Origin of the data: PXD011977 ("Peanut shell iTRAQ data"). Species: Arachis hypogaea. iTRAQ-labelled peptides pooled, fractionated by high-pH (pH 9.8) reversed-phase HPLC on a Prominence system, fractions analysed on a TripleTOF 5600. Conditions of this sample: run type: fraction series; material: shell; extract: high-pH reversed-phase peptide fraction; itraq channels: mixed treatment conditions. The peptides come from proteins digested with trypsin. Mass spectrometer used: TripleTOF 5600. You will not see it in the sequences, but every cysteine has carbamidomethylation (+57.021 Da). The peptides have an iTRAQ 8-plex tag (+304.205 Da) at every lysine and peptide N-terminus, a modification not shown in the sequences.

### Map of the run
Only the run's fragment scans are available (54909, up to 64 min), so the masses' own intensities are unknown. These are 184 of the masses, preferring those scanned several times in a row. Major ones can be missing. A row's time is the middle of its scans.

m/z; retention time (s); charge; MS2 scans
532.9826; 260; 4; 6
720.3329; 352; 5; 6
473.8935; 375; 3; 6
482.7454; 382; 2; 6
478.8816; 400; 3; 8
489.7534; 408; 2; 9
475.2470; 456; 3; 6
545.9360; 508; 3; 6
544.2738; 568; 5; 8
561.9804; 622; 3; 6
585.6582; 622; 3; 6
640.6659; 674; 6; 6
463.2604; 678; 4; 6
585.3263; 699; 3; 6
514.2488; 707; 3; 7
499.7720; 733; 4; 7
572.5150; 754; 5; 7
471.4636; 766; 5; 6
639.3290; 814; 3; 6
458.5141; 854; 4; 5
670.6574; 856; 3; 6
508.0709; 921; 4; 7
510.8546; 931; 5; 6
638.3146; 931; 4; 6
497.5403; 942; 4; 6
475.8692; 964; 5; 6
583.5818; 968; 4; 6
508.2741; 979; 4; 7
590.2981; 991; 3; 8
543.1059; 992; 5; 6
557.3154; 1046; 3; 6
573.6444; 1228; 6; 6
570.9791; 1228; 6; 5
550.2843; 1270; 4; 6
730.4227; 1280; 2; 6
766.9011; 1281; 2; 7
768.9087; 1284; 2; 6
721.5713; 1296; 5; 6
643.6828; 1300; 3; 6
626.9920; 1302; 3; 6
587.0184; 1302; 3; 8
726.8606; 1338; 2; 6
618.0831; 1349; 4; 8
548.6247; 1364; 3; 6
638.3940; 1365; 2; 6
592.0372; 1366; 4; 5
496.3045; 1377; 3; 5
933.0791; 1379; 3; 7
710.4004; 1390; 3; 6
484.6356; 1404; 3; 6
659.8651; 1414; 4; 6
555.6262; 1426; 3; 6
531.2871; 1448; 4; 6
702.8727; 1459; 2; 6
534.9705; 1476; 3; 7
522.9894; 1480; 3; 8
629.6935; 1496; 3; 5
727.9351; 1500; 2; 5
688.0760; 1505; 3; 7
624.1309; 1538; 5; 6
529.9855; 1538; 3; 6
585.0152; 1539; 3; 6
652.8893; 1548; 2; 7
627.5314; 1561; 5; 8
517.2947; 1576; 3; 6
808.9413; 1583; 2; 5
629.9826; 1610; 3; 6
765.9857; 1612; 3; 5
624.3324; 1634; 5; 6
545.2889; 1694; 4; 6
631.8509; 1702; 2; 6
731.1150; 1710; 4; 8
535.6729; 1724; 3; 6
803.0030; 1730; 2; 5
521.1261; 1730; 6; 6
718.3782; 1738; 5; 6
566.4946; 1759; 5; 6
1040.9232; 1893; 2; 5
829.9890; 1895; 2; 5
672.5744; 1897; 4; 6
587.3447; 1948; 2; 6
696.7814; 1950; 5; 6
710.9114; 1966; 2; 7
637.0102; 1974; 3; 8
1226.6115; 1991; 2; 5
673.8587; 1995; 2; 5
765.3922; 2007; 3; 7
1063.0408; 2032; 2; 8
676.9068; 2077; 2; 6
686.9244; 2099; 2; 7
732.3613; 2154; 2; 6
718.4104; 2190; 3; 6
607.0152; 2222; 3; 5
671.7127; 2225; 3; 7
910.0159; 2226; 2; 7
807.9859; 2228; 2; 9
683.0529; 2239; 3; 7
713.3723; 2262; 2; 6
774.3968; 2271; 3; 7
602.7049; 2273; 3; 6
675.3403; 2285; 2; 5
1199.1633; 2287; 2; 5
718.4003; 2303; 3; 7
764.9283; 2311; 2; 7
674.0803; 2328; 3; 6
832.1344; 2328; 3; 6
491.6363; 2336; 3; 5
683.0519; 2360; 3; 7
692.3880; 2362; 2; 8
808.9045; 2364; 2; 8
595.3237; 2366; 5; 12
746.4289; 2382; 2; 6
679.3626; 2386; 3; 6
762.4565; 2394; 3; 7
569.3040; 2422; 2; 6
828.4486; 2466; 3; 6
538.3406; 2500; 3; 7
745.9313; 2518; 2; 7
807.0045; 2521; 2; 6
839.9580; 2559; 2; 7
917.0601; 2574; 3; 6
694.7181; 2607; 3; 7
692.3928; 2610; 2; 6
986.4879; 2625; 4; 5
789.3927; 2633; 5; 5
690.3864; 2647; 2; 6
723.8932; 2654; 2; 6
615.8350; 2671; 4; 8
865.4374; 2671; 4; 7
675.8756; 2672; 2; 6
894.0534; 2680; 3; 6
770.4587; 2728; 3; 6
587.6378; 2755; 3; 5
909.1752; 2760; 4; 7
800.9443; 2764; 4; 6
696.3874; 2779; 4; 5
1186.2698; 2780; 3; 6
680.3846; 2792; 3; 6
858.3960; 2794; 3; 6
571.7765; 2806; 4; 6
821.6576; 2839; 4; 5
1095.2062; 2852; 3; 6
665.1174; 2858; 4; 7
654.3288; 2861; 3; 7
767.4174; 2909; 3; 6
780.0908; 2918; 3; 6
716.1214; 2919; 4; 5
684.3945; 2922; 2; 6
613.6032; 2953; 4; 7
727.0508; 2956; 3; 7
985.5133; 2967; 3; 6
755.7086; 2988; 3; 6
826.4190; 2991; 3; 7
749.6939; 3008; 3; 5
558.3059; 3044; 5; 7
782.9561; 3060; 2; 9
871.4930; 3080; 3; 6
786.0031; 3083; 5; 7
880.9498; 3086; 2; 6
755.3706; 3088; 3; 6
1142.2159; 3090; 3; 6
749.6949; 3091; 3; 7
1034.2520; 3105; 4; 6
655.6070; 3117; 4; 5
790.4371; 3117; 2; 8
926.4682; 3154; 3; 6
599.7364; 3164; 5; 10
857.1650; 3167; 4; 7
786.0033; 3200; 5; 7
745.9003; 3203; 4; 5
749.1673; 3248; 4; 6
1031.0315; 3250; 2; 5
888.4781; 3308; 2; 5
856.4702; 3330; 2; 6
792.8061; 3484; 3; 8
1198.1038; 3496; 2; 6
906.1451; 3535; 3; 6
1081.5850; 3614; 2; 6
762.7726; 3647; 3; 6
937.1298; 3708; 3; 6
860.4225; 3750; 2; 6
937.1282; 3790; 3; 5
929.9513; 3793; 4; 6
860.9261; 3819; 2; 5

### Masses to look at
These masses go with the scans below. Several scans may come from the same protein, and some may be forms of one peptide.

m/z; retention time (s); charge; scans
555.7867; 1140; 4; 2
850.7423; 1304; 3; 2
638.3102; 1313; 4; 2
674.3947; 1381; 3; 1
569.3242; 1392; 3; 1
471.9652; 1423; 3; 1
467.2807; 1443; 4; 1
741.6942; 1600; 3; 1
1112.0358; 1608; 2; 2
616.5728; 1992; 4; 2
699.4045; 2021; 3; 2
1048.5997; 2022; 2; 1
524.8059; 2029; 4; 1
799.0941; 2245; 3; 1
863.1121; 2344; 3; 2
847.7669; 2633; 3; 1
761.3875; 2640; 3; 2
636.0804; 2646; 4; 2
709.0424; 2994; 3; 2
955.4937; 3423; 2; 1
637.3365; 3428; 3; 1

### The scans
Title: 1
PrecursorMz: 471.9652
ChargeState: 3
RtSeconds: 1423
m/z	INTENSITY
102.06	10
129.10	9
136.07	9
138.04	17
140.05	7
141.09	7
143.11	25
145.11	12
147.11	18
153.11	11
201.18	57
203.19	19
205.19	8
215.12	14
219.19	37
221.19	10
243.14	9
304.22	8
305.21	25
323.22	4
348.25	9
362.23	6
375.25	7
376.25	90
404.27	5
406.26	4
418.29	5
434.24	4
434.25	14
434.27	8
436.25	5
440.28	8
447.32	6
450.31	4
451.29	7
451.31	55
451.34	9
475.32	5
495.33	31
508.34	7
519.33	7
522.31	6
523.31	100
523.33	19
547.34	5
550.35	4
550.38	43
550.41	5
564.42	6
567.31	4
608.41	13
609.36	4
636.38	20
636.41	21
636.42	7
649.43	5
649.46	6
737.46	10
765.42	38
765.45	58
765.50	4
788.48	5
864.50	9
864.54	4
Candidates:
- AFLEVVK (0.85)
- other (0.15)
Source protein: Phytochrome (phyB, A0A109NWZ2)
Peak assignments: 305.21 cleaved tag, 348.25 a1, 376.25 b1, 451.31 y1, 495.33 a2, 523.31 b2, 550.38 y2, 608.41 a3, 636.41 b3, 649.46 y3, 765.45 b4, 864.50 b5

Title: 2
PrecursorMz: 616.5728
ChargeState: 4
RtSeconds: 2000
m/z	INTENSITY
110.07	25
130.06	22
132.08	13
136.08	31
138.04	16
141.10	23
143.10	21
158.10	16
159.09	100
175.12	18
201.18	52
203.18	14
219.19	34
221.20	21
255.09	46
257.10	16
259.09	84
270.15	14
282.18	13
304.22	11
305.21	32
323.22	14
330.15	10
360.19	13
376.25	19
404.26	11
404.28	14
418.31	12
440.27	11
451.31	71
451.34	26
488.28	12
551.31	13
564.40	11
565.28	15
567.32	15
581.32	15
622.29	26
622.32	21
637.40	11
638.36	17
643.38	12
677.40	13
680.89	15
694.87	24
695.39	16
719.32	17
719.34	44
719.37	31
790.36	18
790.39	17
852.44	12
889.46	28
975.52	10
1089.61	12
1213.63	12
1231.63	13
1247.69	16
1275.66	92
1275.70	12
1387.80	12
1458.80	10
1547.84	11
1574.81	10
Candidates:
- LDRGQTWNLWVAPGTTMGR (0.50)
- LDRGQTWNIWVAPGTTMGR (0.50)
Leucine and isoleucine cannot be told apart here.
Source protein: Thaumatin-like protein (Ahy_A05g024607, A0A445D6U0)
Peak assignments (top candidate): 159.09 Imm-W, 175.12 y1, 305.21 cleaved tag, 488.28 b6 2+, 565.28 y5, 581.32 b7 2+, 622.29 y6, 694.87 b9 2+, 719.34 y7, 790.39 y8, 889.46 y9, 1275.66 b8, 1574.81 b10

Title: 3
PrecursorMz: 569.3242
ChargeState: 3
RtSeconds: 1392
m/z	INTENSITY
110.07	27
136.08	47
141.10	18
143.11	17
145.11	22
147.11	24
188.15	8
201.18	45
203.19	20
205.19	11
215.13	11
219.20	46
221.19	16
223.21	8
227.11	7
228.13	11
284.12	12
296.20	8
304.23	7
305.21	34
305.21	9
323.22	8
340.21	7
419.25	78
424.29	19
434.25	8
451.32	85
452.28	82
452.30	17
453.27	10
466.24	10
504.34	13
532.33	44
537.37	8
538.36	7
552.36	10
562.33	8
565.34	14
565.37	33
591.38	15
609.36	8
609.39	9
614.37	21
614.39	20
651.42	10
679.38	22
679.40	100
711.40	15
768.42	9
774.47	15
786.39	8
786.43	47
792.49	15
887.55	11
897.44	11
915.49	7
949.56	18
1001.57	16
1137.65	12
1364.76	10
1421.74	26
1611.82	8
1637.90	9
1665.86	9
Candidates:
- FINIQGDYK (0.99)
Source protein: Phytochrome (phyB, A0A109NWZ2)
Peak assignments: 136.08 Imm-Y, 305.21 cleaved tag, 424.29 a1, 451.32 y1, 452.28 b1, 537.37 a2, 565.37 b2, 614.39 y2, 651.42 a3, 679.40 b3, 711.40 y3-H2O, 768.42 y4-H2O, 786.43 y4, 792.49 b4

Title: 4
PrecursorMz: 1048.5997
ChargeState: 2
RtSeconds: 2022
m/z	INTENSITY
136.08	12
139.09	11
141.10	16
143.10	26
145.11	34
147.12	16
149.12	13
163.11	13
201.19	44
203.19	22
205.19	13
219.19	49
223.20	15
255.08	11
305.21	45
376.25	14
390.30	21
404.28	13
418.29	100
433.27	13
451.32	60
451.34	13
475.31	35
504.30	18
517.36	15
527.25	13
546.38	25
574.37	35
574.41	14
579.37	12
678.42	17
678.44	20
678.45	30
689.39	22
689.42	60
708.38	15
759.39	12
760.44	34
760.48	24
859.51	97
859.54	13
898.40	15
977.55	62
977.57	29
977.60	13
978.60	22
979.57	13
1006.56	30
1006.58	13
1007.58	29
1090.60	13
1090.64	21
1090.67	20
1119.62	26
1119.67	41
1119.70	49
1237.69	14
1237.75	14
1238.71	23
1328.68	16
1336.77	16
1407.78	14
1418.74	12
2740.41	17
Candidates:
- IGVDAVFLPSDVQK (0.99)
Source protein: Transmembrane protein (Ahy_A03g012960, A0A445DUJ3)
Peak assignments: 305.21 cleaved tag, 390.30 a1, 418.29 b1, 451.32 y1, 475.31 b2, 546.38 a3, 579.37 y2, 678.45 y3, 689.42 b4, 760.44 b5, 859.51 b6, 977.55 y6, 1006.58 b7, 1090.64 y7, 1119.67 b8, 1237.69 y8, 1336.77 y9, 1407.78 y10

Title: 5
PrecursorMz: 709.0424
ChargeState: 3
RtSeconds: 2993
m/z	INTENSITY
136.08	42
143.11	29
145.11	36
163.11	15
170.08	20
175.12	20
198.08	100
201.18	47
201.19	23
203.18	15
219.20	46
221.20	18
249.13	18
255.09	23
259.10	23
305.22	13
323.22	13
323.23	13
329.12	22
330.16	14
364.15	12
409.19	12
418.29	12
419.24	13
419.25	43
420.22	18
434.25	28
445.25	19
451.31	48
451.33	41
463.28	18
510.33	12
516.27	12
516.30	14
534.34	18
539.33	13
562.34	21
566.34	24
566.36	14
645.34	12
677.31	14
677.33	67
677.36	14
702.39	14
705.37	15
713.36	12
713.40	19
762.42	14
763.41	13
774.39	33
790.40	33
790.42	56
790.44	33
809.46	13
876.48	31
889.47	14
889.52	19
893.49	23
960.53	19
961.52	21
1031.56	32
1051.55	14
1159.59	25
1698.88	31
Candidates:
- EENLVAAFAYFDK (0.99)
Source protein: non-specific serine/threonine protein kinase (Ahy_B09g099165, A0A444XT22)
Peak assignments: 136.08 Imm-Y, 434.25 b1, 451.31 y1, 566.34 y2, 677.33 b3, 713.40 y3, 790.42 b4, 876.48 y4, 889.47 b5, 960.53 b6, 961.52 b6 13C, 1031.56 b7

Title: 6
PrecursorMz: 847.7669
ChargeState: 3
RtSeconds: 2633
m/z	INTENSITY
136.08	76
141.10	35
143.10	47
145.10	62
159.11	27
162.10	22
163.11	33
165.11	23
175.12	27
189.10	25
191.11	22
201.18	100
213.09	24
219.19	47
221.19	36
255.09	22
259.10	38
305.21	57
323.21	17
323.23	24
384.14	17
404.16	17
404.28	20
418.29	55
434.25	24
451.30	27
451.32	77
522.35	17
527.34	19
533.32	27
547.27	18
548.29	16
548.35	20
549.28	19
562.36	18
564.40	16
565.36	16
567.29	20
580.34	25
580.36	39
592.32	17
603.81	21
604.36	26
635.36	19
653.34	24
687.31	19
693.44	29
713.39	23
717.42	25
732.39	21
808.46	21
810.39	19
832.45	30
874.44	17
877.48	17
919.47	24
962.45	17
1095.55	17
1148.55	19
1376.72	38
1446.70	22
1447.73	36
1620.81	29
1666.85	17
Against scan 5, the neutral mass is about 416.17 Da heavier. Shared peaks include scan 5's y1. Shifted by that mass: that scan's b6 to 1376.72 (b9 here), b7 to 1447.73 (b10 here).
Candidates:
- MEREENLVAAFAYFDK (0.90)
Source protein: non-specific serine/threonine protein kinase (Ahy_B09g099165, A0A444XT22)
Peak assignments: 136.08 Imm-Y, 451.32 y1, 547.27 b6 2+, 603.81 b7 2+, 653.34 b8 2+, 962.45 b5-NH3, 1376.72 b9, 1447.73 b10

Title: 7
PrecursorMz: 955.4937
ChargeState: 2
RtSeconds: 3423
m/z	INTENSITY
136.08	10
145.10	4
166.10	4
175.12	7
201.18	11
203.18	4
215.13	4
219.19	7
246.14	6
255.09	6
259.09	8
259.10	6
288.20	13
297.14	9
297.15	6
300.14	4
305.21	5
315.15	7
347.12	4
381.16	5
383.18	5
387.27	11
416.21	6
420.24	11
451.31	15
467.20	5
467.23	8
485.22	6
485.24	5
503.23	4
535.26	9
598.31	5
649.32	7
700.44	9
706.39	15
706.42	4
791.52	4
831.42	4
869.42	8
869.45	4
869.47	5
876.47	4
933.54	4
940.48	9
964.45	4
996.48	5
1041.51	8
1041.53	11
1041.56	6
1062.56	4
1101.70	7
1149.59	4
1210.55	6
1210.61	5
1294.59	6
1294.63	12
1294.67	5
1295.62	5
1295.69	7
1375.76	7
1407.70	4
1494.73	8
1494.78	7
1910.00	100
Candidates:
- DDNISFVDLLADLR (0.90)
Source protein: 3'-5' exonuclease domain-containing protein (Ahy_B06g085864, A0A444YW04)
Peak assignments: 175.12 y1, 288.20 y2, 420.24 b1, 535.26 b2, 649.32 b3, 700.44 y6, 831.42 b5-H2O, 996.48 b6, 1375.76 y12

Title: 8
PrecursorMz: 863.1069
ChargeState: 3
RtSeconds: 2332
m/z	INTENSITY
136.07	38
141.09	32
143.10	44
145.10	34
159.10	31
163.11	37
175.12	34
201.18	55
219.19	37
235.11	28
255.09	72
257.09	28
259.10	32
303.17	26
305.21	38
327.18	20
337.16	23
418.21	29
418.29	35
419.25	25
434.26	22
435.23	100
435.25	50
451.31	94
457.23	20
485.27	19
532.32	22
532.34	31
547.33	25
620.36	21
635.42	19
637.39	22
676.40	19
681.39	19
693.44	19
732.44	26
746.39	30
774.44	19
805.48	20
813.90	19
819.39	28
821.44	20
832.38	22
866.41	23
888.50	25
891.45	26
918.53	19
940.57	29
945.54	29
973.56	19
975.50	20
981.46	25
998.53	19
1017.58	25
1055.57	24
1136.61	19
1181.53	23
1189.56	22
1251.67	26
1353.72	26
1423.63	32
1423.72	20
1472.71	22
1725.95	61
Candidates:
- NLLSPSTPHFFNTLYDPYR picked at isotope +1 (0.40)
- other (0.60)
Source protein: UDP-arabinopyranose mutase (Ahy_A05g024137, A0A445D5H5), if the peptide is right
Peak assignments: 136.07 Imm-Y, 305.21 cleaved tag, 418.21 y3-NH3, 419.25 b1, 435.23 y3, 532.34 b2, 732.44 b4, 821.44 b12-H2O 2+, 1017.58 b7, 1251.67 b9, 1472.71 y11

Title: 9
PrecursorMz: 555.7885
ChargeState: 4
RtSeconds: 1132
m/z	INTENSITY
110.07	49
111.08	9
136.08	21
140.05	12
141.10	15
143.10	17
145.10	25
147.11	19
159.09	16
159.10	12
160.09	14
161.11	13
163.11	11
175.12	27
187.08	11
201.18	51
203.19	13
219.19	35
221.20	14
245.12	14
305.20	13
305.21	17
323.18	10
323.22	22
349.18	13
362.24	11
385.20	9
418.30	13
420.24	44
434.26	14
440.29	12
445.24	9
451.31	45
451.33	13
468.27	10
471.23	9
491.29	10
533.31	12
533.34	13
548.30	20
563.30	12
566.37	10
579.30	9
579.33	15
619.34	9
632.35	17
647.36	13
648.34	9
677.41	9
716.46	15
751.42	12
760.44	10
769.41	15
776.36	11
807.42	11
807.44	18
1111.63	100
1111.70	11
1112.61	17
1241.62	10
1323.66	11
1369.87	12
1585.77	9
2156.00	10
Candidates:
- DQVLHTGEGPIHAVTWR (0.80)
- other (0.20)
Source protein: Vacuolar protein sorting-associated protein 41 homolog (Ahy_A03g016982, A0A445E550), if the peptide is right
Peak assignments: 110.07 Imm-H, 159.09 Imm-W, 175.12 y1, 420.24 b1, 548.30 b2, 632.35 y5, 647.36 b3, 760.44 b4, 769.41 y6, 1241.62 b9, 1323.66 y12

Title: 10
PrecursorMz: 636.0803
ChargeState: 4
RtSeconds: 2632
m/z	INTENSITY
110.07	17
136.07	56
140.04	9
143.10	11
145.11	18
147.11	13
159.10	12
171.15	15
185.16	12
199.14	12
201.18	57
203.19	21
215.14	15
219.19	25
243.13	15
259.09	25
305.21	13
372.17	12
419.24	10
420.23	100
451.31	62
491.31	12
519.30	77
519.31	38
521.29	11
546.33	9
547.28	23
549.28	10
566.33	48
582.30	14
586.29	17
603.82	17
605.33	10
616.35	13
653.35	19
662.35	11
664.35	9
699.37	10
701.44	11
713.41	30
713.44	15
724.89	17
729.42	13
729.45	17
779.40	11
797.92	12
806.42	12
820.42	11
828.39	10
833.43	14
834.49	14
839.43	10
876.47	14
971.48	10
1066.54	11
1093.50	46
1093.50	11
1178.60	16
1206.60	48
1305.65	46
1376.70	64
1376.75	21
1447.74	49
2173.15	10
Same neutral mass as scan 6, in a different charge state and at about the same time. Shared peaks include scan 6's b6 2+, b9, b10 and y1.
Candidates:
- MEREENLVAAFAYFDK (0.99)
Source protein: non-specific serine/threonine protein kinase (Ahy_B09g099165, A0A444XT22)
Peak assignments: 136.07 Imm-Y, 305.21 cleaved tag, 451.31 y1, 547.28 b6 2+, 566.33 y2, 653.35 b8 2+, 713.41 y3, 724.89 y10 2+, 797.92 b11 2+, 833.43 b12 2+, 876.47 y4, 1093.50 b6, 1206.60 b7, 1305.65 b8, 1376.70 b9, 1447.74 b10

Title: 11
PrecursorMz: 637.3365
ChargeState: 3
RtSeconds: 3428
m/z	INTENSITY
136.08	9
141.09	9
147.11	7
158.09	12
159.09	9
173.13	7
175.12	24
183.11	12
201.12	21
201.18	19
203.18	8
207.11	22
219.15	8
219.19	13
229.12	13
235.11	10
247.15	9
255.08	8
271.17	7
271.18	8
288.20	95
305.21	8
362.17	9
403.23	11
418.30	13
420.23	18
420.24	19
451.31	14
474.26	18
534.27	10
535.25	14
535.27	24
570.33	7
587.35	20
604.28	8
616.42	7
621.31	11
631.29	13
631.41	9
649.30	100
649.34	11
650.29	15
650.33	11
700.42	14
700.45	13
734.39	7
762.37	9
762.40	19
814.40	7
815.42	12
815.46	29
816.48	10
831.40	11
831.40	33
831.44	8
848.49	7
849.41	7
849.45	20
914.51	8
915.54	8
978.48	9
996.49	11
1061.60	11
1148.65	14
Same neutral mass as scan 7, in a different charge state and at about the same time. The peaks in common include that scan's b1, b2, b3, b6, y1, y2 and y6.
Candidates:
- DDNISFVDLLADLR (0.99)
Source protein: 3'-5' exonuclease domain-containing protein (Ahy_B06g085864, A0A444YW04)
Peak assignments: 158.09 y1-NH3, 173.13 IS-CO internal, 175.12 y1, 201.12 IS internal, 229.12 DL internal, 288.20 y2, 305.21 cleaved tag, 362.17 FVD internal, 403.23 y3, 420.24 b1, 474.26 y4, 535.27 b2, 570.33 y5-NH3, 587.35 y5, 621.31 a3, 631.29 b3-H2O, 649.30 b3, 700.45 y6, 762.40 b4, 815.46 y7, 831.40 b5-H2O, 849.41 b5, 978.48 b6-H2O, 996.49 b6, 1061.60 y9, 1148.65 y10

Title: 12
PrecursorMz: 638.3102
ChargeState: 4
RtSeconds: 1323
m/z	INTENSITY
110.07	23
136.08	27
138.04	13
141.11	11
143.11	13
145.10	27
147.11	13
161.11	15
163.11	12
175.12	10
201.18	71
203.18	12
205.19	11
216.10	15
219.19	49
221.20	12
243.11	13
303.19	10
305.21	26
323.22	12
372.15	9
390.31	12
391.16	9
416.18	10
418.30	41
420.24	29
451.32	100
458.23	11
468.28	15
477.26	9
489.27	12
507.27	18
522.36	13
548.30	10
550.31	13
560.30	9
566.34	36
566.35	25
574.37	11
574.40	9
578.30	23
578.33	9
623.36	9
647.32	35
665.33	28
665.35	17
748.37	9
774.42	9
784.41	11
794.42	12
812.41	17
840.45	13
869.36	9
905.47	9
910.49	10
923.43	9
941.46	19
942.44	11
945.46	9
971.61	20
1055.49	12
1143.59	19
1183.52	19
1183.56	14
Candidates:
- DSASFENQLSQEASDADK (0.99)
Source protein: NADPH-protochlorophyllide oxidoreductase (Ahy_B03g066384, A0A445A3V0)
Peak assignments: 305.21 cleaved tag, 372.15 ENQ internal, 391.16 FEN internal, 420.24 b1, 451.32 y1, 489.27 b2-H2O, 507.27 b2, 550.31 a3, 560.30 b3-H2O, 566.35 y2, 578.30 b3, 665.35 b4, 748.37 y11 2+, 812.41 b5, 910.49 y6, 923.43 b6-H2O, 941.46 b6, 1055.49 b7, 1183.56 b8

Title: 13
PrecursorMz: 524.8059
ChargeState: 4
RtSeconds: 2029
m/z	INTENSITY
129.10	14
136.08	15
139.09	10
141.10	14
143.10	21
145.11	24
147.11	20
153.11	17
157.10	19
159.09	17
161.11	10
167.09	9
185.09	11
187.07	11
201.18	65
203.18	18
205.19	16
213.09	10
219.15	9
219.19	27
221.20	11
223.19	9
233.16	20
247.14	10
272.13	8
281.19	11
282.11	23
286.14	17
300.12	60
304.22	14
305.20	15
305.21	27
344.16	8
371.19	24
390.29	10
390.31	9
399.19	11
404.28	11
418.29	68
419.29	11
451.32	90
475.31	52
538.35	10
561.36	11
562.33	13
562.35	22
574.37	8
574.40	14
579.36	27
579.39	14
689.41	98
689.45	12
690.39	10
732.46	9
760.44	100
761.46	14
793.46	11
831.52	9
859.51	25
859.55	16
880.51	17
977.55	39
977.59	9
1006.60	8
Same neutral mass as scan 4, in a different charge state and at about the same time. Shared peaks include scan 4's b1, b2, b4, b5, b6, y1, y2 and y6.
Candidates:
- IGVDAVFLPSDVQK (0.99)
Source protein: Transmembrane protein (Ahy_A03g012960, A0A445DUJ3)
Peak assignments: 286.14 VDA internal, 300.12 PSD internal, 418.29 b1, 451.32 y1, 475.31 b2, 561.36 y2-H2O, 562.35 y2-NH3, 574.37 b3, 579.36 y2, 689.41 b4, 760.44 b5, 793.46 y4, 831.52 a6, 859.51 b6, 880.51 y5, 977.55 y6

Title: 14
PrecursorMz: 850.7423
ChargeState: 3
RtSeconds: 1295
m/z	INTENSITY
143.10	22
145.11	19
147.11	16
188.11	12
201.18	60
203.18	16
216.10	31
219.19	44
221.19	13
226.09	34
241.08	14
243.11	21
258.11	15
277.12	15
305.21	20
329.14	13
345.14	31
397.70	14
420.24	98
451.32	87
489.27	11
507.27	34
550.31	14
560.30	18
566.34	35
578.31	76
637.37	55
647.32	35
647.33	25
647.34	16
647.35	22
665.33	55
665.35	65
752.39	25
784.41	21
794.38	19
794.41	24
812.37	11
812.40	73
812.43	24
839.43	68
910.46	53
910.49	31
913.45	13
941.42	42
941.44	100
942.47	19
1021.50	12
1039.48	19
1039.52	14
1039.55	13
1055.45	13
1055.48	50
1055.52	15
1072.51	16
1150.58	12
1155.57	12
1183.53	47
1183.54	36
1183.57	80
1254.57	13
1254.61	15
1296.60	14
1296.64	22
The same neutral mass as scan 12, at another charge and at about the same time. Recurring here: scan 12's b4, b5, b6, b7, b8, y1, y2 and y6.
Candidates:
- DSASFENQLSQEASDADK (0.99)
Source protein: NADPH-protochlorophyllide oxidoreductase (Ahy_B03g066384, A0A445A3V0)
Peak assignments: 243.11 NQ internal, 420.24 b1, 451.32 y1, 489.27 b2-H2O, 507.27 b2, 550.31 a3, 560.30 b3-H2O, 566.34 y2, 578.31 b3, 637.37 y3, 647.33 b4-H2O, 665.35 b4, 784.41 a5, 794.41 b5-H2O, 812.40 b5, 839.43 y5, 910.49 y6, 913.45 a6, 941.44 b6, 1021.50 y7-H2O, 1039.52 y7, 1055.48 b7, 1183.54 b8, 1254.61 y9, 1296.64 b9

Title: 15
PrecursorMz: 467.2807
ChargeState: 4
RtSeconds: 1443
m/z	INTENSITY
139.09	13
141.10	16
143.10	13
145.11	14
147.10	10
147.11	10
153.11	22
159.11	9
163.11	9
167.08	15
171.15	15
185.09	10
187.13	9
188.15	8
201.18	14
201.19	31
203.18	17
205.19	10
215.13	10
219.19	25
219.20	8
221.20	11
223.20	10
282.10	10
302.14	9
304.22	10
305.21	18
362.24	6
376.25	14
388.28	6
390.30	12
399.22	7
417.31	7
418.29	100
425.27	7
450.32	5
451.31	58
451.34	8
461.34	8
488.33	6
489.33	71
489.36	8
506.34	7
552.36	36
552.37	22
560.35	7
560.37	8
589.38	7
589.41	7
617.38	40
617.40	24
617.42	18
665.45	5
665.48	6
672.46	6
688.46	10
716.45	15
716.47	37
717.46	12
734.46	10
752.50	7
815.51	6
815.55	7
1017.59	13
Candidates:
- LAQVVSDPSLTK (0.99)
Source protein: NADPH-protochlorophyllide oxidoreductase (Ahy_B03g066384, A0A445A3V0)
Peak assignments: 305.21 cleaved tag, 390.30 a1, 418.29 b1, 425.27 y5 2+, 451.31 y1, 461.34 a2, 489.33 b2, 552.36 y2, 589.41 a3, 617.40 b3, 665.45 y3, 688.46 a4, 716.47 b4, 734.46 y4-H2O, 1017.59 b7

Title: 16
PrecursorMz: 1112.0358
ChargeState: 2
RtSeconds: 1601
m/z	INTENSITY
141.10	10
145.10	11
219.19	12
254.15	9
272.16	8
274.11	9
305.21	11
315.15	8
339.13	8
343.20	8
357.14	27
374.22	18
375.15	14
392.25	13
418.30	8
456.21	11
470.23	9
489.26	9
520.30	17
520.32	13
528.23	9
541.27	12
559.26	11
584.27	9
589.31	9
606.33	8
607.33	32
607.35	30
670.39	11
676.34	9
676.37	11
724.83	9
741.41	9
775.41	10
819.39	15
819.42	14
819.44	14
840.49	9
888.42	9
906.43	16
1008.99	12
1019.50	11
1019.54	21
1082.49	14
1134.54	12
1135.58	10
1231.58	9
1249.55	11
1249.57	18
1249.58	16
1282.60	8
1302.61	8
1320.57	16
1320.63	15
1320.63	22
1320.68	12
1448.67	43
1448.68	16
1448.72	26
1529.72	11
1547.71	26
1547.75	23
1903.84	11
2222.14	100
Candidates:
- SQSPDSLDDAQVSEGTLAV (0.99)
Source protein: RCK N-terminal domain-containing protein (Ahy_A04g018353, A0A445DDG4)
Peak assignments: 343.20 GTLA internal, 392.25 b1, 520.30 b2, 528.23 PDSLD internal, 589.31 y6, 607.33 b3, 676.34 y7, 775.41 y8, 819.42 b5, 888.42 b6-H2O, 906.43 b6, 1019.54 b7, 1134.54 b8, 1231.58 b9-H2O, 1249.58 b9, 1302.61 b10-H2O, 1320.63 b10, 1448.68 b11, 1529.72 b12-H2O, 1547.75 b12

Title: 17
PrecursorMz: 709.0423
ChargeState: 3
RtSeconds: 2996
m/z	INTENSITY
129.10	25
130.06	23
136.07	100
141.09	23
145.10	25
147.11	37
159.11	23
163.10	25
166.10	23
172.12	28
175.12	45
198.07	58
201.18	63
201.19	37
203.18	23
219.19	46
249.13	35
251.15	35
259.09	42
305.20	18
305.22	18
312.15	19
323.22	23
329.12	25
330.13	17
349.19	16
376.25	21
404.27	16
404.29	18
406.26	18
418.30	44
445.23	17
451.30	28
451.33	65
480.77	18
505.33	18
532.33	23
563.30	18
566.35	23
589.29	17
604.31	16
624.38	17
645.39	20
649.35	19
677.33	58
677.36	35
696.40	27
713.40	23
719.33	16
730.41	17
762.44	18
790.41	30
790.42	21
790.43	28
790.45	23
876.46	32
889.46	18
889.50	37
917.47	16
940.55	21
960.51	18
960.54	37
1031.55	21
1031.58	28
The same precursor as scan 5 and at about the same time. Shared peaks include that scan's b4, b6, b7 and y4.
Candidates:
- EENLVAAFAYFDK (0.99)
Source protein: non-specific serine/threonine protein kinase (Ahy_B09g099165, A0A444XT22)
Peak assignments: 136.07 Imm-Y, 406.26 a1, 451.33 y1, 563.30 b2, 566.35 y2, 649.35 a3, 677.36 b3, 696.40 y3-NH3, 790.42 b4, 876.46 y4, 889.50 b5, 960.54 b6, 1031.58 b7

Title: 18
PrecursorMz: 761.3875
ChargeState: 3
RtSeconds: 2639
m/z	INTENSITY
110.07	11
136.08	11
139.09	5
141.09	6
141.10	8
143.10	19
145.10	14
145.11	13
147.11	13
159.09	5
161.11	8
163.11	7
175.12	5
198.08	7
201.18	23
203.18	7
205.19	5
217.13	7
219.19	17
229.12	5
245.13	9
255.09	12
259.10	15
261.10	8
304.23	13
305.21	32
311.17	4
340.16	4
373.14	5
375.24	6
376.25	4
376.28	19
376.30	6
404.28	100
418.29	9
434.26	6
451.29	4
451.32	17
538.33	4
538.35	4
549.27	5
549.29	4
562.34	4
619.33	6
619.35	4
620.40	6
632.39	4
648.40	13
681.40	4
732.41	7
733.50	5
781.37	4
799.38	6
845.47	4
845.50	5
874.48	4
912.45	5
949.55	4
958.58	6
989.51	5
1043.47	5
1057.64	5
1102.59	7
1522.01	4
Candidates:
- EN[+0.9840]YSIMHLDLASLDSIR (0.75)
- other (0.25)
Source protein: NADPH-protochlorophyllide oxidoreductase (Ahy_B03g066384, A0A445A3V0), if the peptide is right
Peak assignments: 110.07 Imm-H, 136.08 Imm-Y, 175.12 y1, 375.24 y3, 434.26 b1, 549.29 b2, 781.37 b4-H2O, 799.38 b4, 874.48 y8, 912.45 b5, 989.51 y9, 1102.59 y10

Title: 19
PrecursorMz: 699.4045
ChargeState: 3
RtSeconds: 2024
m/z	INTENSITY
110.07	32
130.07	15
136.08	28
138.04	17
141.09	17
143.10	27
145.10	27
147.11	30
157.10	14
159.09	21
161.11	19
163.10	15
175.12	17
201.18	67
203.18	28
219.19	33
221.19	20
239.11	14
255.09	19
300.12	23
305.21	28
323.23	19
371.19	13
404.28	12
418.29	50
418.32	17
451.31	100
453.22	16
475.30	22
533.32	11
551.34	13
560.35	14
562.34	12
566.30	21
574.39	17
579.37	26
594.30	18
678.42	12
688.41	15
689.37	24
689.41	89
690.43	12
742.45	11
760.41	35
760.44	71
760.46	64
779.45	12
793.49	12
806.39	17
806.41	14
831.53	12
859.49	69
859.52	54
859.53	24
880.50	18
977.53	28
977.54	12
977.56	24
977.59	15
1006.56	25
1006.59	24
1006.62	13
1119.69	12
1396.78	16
Same neutral mass as scan 13, in a different charge state and at about the same time. Recurring here: scan 13's b1, b4, b6, y1, y2, y5 and y6.
Candidates:
- IGVDAVFLPSDVQK (0.99)
Source protein: Transmembrane protein (Ahy_A03g012960, A0A445DUJ3)
Peak assignments: 300.12 PSD internal, 305.21 cleaved tag, 418.29 b1, 451.31 y1, 574.39 b3, 579.37 y2, 689.41 b4, 742.45 b5-H2O, 760.46 b5, 793.49 y4, 859.52 b6, 880.50 y5, 977.56 y6, 1006.59 b7, 1119.69 b8

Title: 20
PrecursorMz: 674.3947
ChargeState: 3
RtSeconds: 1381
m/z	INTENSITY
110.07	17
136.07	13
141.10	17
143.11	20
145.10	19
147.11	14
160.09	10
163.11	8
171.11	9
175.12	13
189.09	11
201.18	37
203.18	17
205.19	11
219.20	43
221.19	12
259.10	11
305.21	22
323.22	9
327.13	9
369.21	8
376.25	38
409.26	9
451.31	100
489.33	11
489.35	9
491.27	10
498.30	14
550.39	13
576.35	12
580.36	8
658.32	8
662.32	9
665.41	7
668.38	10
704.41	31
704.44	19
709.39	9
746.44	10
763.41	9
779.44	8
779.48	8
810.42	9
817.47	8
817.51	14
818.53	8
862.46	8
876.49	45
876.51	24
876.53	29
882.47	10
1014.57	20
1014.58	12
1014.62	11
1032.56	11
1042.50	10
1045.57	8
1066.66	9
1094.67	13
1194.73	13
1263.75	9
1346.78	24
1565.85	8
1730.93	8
Candidates:
- AISQLQSLPGGDVK (0.99)
Source protein: Phytochrome (phyB, A0A109NWZ2)
Peak assignments: 305.21 cleaved tag, 327.13 PGGD internal, 376.25 b1, 451.31 y1, 489.33 b2, 550.39 y2, 665.41 y3, 668.38 parent-H2O 3+, 704.41 b4, 817.51 b5, 876.51 y6, 1014.58 b7-H2O

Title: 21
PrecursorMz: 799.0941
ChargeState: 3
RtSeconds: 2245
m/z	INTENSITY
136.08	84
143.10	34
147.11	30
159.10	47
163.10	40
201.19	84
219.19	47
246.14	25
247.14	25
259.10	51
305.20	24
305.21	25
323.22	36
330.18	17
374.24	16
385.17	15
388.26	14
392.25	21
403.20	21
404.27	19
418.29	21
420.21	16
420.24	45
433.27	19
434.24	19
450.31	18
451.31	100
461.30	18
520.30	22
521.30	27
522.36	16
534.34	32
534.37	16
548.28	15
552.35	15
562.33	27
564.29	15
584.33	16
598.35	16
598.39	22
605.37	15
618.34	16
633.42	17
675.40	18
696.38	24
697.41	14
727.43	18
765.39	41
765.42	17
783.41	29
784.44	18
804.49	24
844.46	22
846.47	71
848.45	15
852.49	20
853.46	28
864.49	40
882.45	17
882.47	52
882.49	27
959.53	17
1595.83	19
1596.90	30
Candidates:
- DYLSVPVTTAEFAVM[+15.9949]K (0.90)
Source protein: Uncharacterized protein (Ahy_B06g081343, A0A444YKS3)
Peak assignments: 136.08 Imm-Y, 392.25 a1, 420.24 b1, 451.31 y1, 598.35 y2, 696.38 b3, 697.41 y3, 765.42 b4-H2O, 783.41 b4, 864.49 b5-H2O, 882.49 b5, 1595.83 y12-NH3

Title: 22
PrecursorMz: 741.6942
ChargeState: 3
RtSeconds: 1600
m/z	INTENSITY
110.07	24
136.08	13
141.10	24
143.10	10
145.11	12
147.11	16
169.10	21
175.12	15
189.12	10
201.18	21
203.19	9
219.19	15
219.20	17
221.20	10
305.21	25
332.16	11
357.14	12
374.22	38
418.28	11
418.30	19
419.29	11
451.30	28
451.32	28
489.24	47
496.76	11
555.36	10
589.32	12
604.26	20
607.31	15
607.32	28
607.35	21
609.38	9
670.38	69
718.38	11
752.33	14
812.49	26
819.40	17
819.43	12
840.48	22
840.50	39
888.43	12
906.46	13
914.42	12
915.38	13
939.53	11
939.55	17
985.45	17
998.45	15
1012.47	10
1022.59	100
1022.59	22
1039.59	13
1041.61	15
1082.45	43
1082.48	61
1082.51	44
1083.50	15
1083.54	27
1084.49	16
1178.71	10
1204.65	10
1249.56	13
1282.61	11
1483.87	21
Same neutral mass as scan 16, at another charge and at about the same time. The peaks in common include that scan's b3, b5, b9 and y6.
Candidates:
- SQSPDSLDDAQVSEGTLAV (0.90)
Source protein: RCK N-terminal domain-containing protein (Ahy_A04g018353, A0A445DDG4)
Peak assignments: 189.12 y2, 589.32 y6, 607.32 b3, 819.43 b5, 888.43 b6-H2O, 906.46 b6, 1249.56 b9

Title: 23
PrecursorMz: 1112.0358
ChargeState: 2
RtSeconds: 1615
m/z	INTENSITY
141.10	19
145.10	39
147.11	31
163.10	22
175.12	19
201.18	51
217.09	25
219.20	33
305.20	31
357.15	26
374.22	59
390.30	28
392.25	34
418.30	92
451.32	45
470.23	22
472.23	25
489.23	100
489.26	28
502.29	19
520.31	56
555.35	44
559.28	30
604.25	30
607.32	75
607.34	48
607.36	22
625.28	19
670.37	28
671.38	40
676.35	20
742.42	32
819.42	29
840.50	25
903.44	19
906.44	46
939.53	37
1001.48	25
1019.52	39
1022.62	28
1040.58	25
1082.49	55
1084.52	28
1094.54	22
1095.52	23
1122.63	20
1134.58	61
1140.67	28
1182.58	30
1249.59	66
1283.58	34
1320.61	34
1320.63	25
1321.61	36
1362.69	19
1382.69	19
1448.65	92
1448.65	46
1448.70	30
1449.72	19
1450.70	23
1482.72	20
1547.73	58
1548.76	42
Same precursor as scan 16 and at about the same time. The peaks in common include scan 16's b5, b6, b7, b9, b10, b11, b12 and y7.
Candidates:
- SQSPDSLDDAQVSEGTLAV (0.99)
Source protein: RCK N-terminal domain-containing protein (Ahy_A04g018353, A0A445DDG4)
Peak assignments: 392.25 b1, 502.29 b2-H2O, 520.31 b2, 607.34 b3, 676.35 y7, 819.42 b5, 906.44 b6, 1019.52 b7, 1134.58 b8, 1249.59 b9, 1320.61 b10, 1321.61 b10 13C, 1448.70 b11, 1547.73 b12

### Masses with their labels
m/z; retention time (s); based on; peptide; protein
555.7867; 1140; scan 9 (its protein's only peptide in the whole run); DQVLHTGEGPIHAVTWR (uncertain); Vacuolar protein sorting-associated protein 41 homolog (A0A445E550), if the peptide is right (rests on one peptide)
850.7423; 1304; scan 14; DSASFENQLSQEASDADK; NADPH-protochlorophyllide oxidoreductase (A0A445A3V0)
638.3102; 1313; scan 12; DSASFENQLSQEASDADK; NADPH-protochlorophyllide oxidoreductase (A0A445A3V0)
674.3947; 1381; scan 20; AISQLQSLPGGDVK; phyB
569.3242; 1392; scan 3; FINIQGDYK; phyB
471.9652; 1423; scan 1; AFLEVVK; phyB
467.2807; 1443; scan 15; LAQVVSDPSLTK; NADPH-protochlorophyllide oxidoreductase (A0A445A3V0)
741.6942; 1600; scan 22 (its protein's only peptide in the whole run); SQSPDSLDDAQVSEGTLAV; RCK N-terminal domain-containing protein (A0A445DDG4) (rests on one peptide)
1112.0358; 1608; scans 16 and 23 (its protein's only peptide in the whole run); SQSPDSLDDAQVSEGTLAV; RCK N-terminal domain-containing protein (A0A445DDG4) (rests on one peptide)
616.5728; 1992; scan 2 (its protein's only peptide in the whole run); LDRGQTWNLWVAPGTTMGR (I or L uncertain); Thaumatin-like protein (A0A445D6U0) (rests on one peptide)
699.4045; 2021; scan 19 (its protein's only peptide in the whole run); IGVDAVFLPSDVQK; Transmembrane protein (A0A445DUJ3) (rests on one peptide)
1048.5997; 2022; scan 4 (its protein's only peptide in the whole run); IGVDAVFLPSDVQK; Transmembrane protein (A0A445DUJ3) (rests on one peptide)
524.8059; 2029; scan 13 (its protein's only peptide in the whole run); IGVDAVFLPSDVQK; Transmembrane protein (A0A445DUJ3) (rests on one peptide)
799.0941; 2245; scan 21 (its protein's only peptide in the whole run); DYLSVPVTTAEFAVM[+15.9949]K; Uncharacterized protein (A0A444YKS3) (rests on one peptide)
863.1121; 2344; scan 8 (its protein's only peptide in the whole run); NLLSPSTPHFFNTLYDPYR picked at isotope +1 (only a guess); UDP-arabinopyranose mutase (A0A445D5H5), if the peptide is right (rests on one peptide)
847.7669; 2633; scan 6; MEREENLVAAFAYFDK; non-specific serine/threonine protein kinase (A0A444XT22)
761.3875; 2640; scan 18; EN[+0.9840]YSIMHLDLASLDSIR (uncertain); NADPH-protochlorophyllide oxidoreductase (A0A445A3V0), if the peptide is right
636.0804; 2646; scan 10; MEREENLVAAFAYFDK; non-specific serine/threonine protein kinase (A0A444XT22)
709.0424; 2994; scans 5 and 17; EENLVAAFAYFDK; non-specific serine/threonine protein kinase (A0A444XT22)
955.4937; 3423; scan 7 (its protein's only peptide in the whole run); DDNISFVDLLADLR; 3'-5' exonuclease domain-containing protein (A0A444YW04) (rests on one peptide)
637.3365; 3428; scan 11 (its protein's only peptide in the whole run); DDNISFVDLLADLR; 3'-5' exonuclease domain-containing protein (A0A444YW04) (rests on one peptide)

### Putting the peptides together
- Scans 1, 3 and 20: 3 peptides of Phytochrome (phyB, A0A109NWZ2). These scans cover residues 237-250, 580-586 and 769-777 of its 1151 residues.
- Scans 5, 6, 10 and 17: 2 peptides of non-specific serine/threonine protein kinase (Ahy_B09g099165, A0A444XT22). These scans cover residues 469-484 of its 562 residues.
- Scans 12, 14 and 15: 2 peptides of NADPH-protochlorophyllide oxidoreductase (Ahy_B03g066384, A0A445A3V0). These scans cover residues 346-357 and 367-384 of its 399 residues. Scan 18 may belong here too.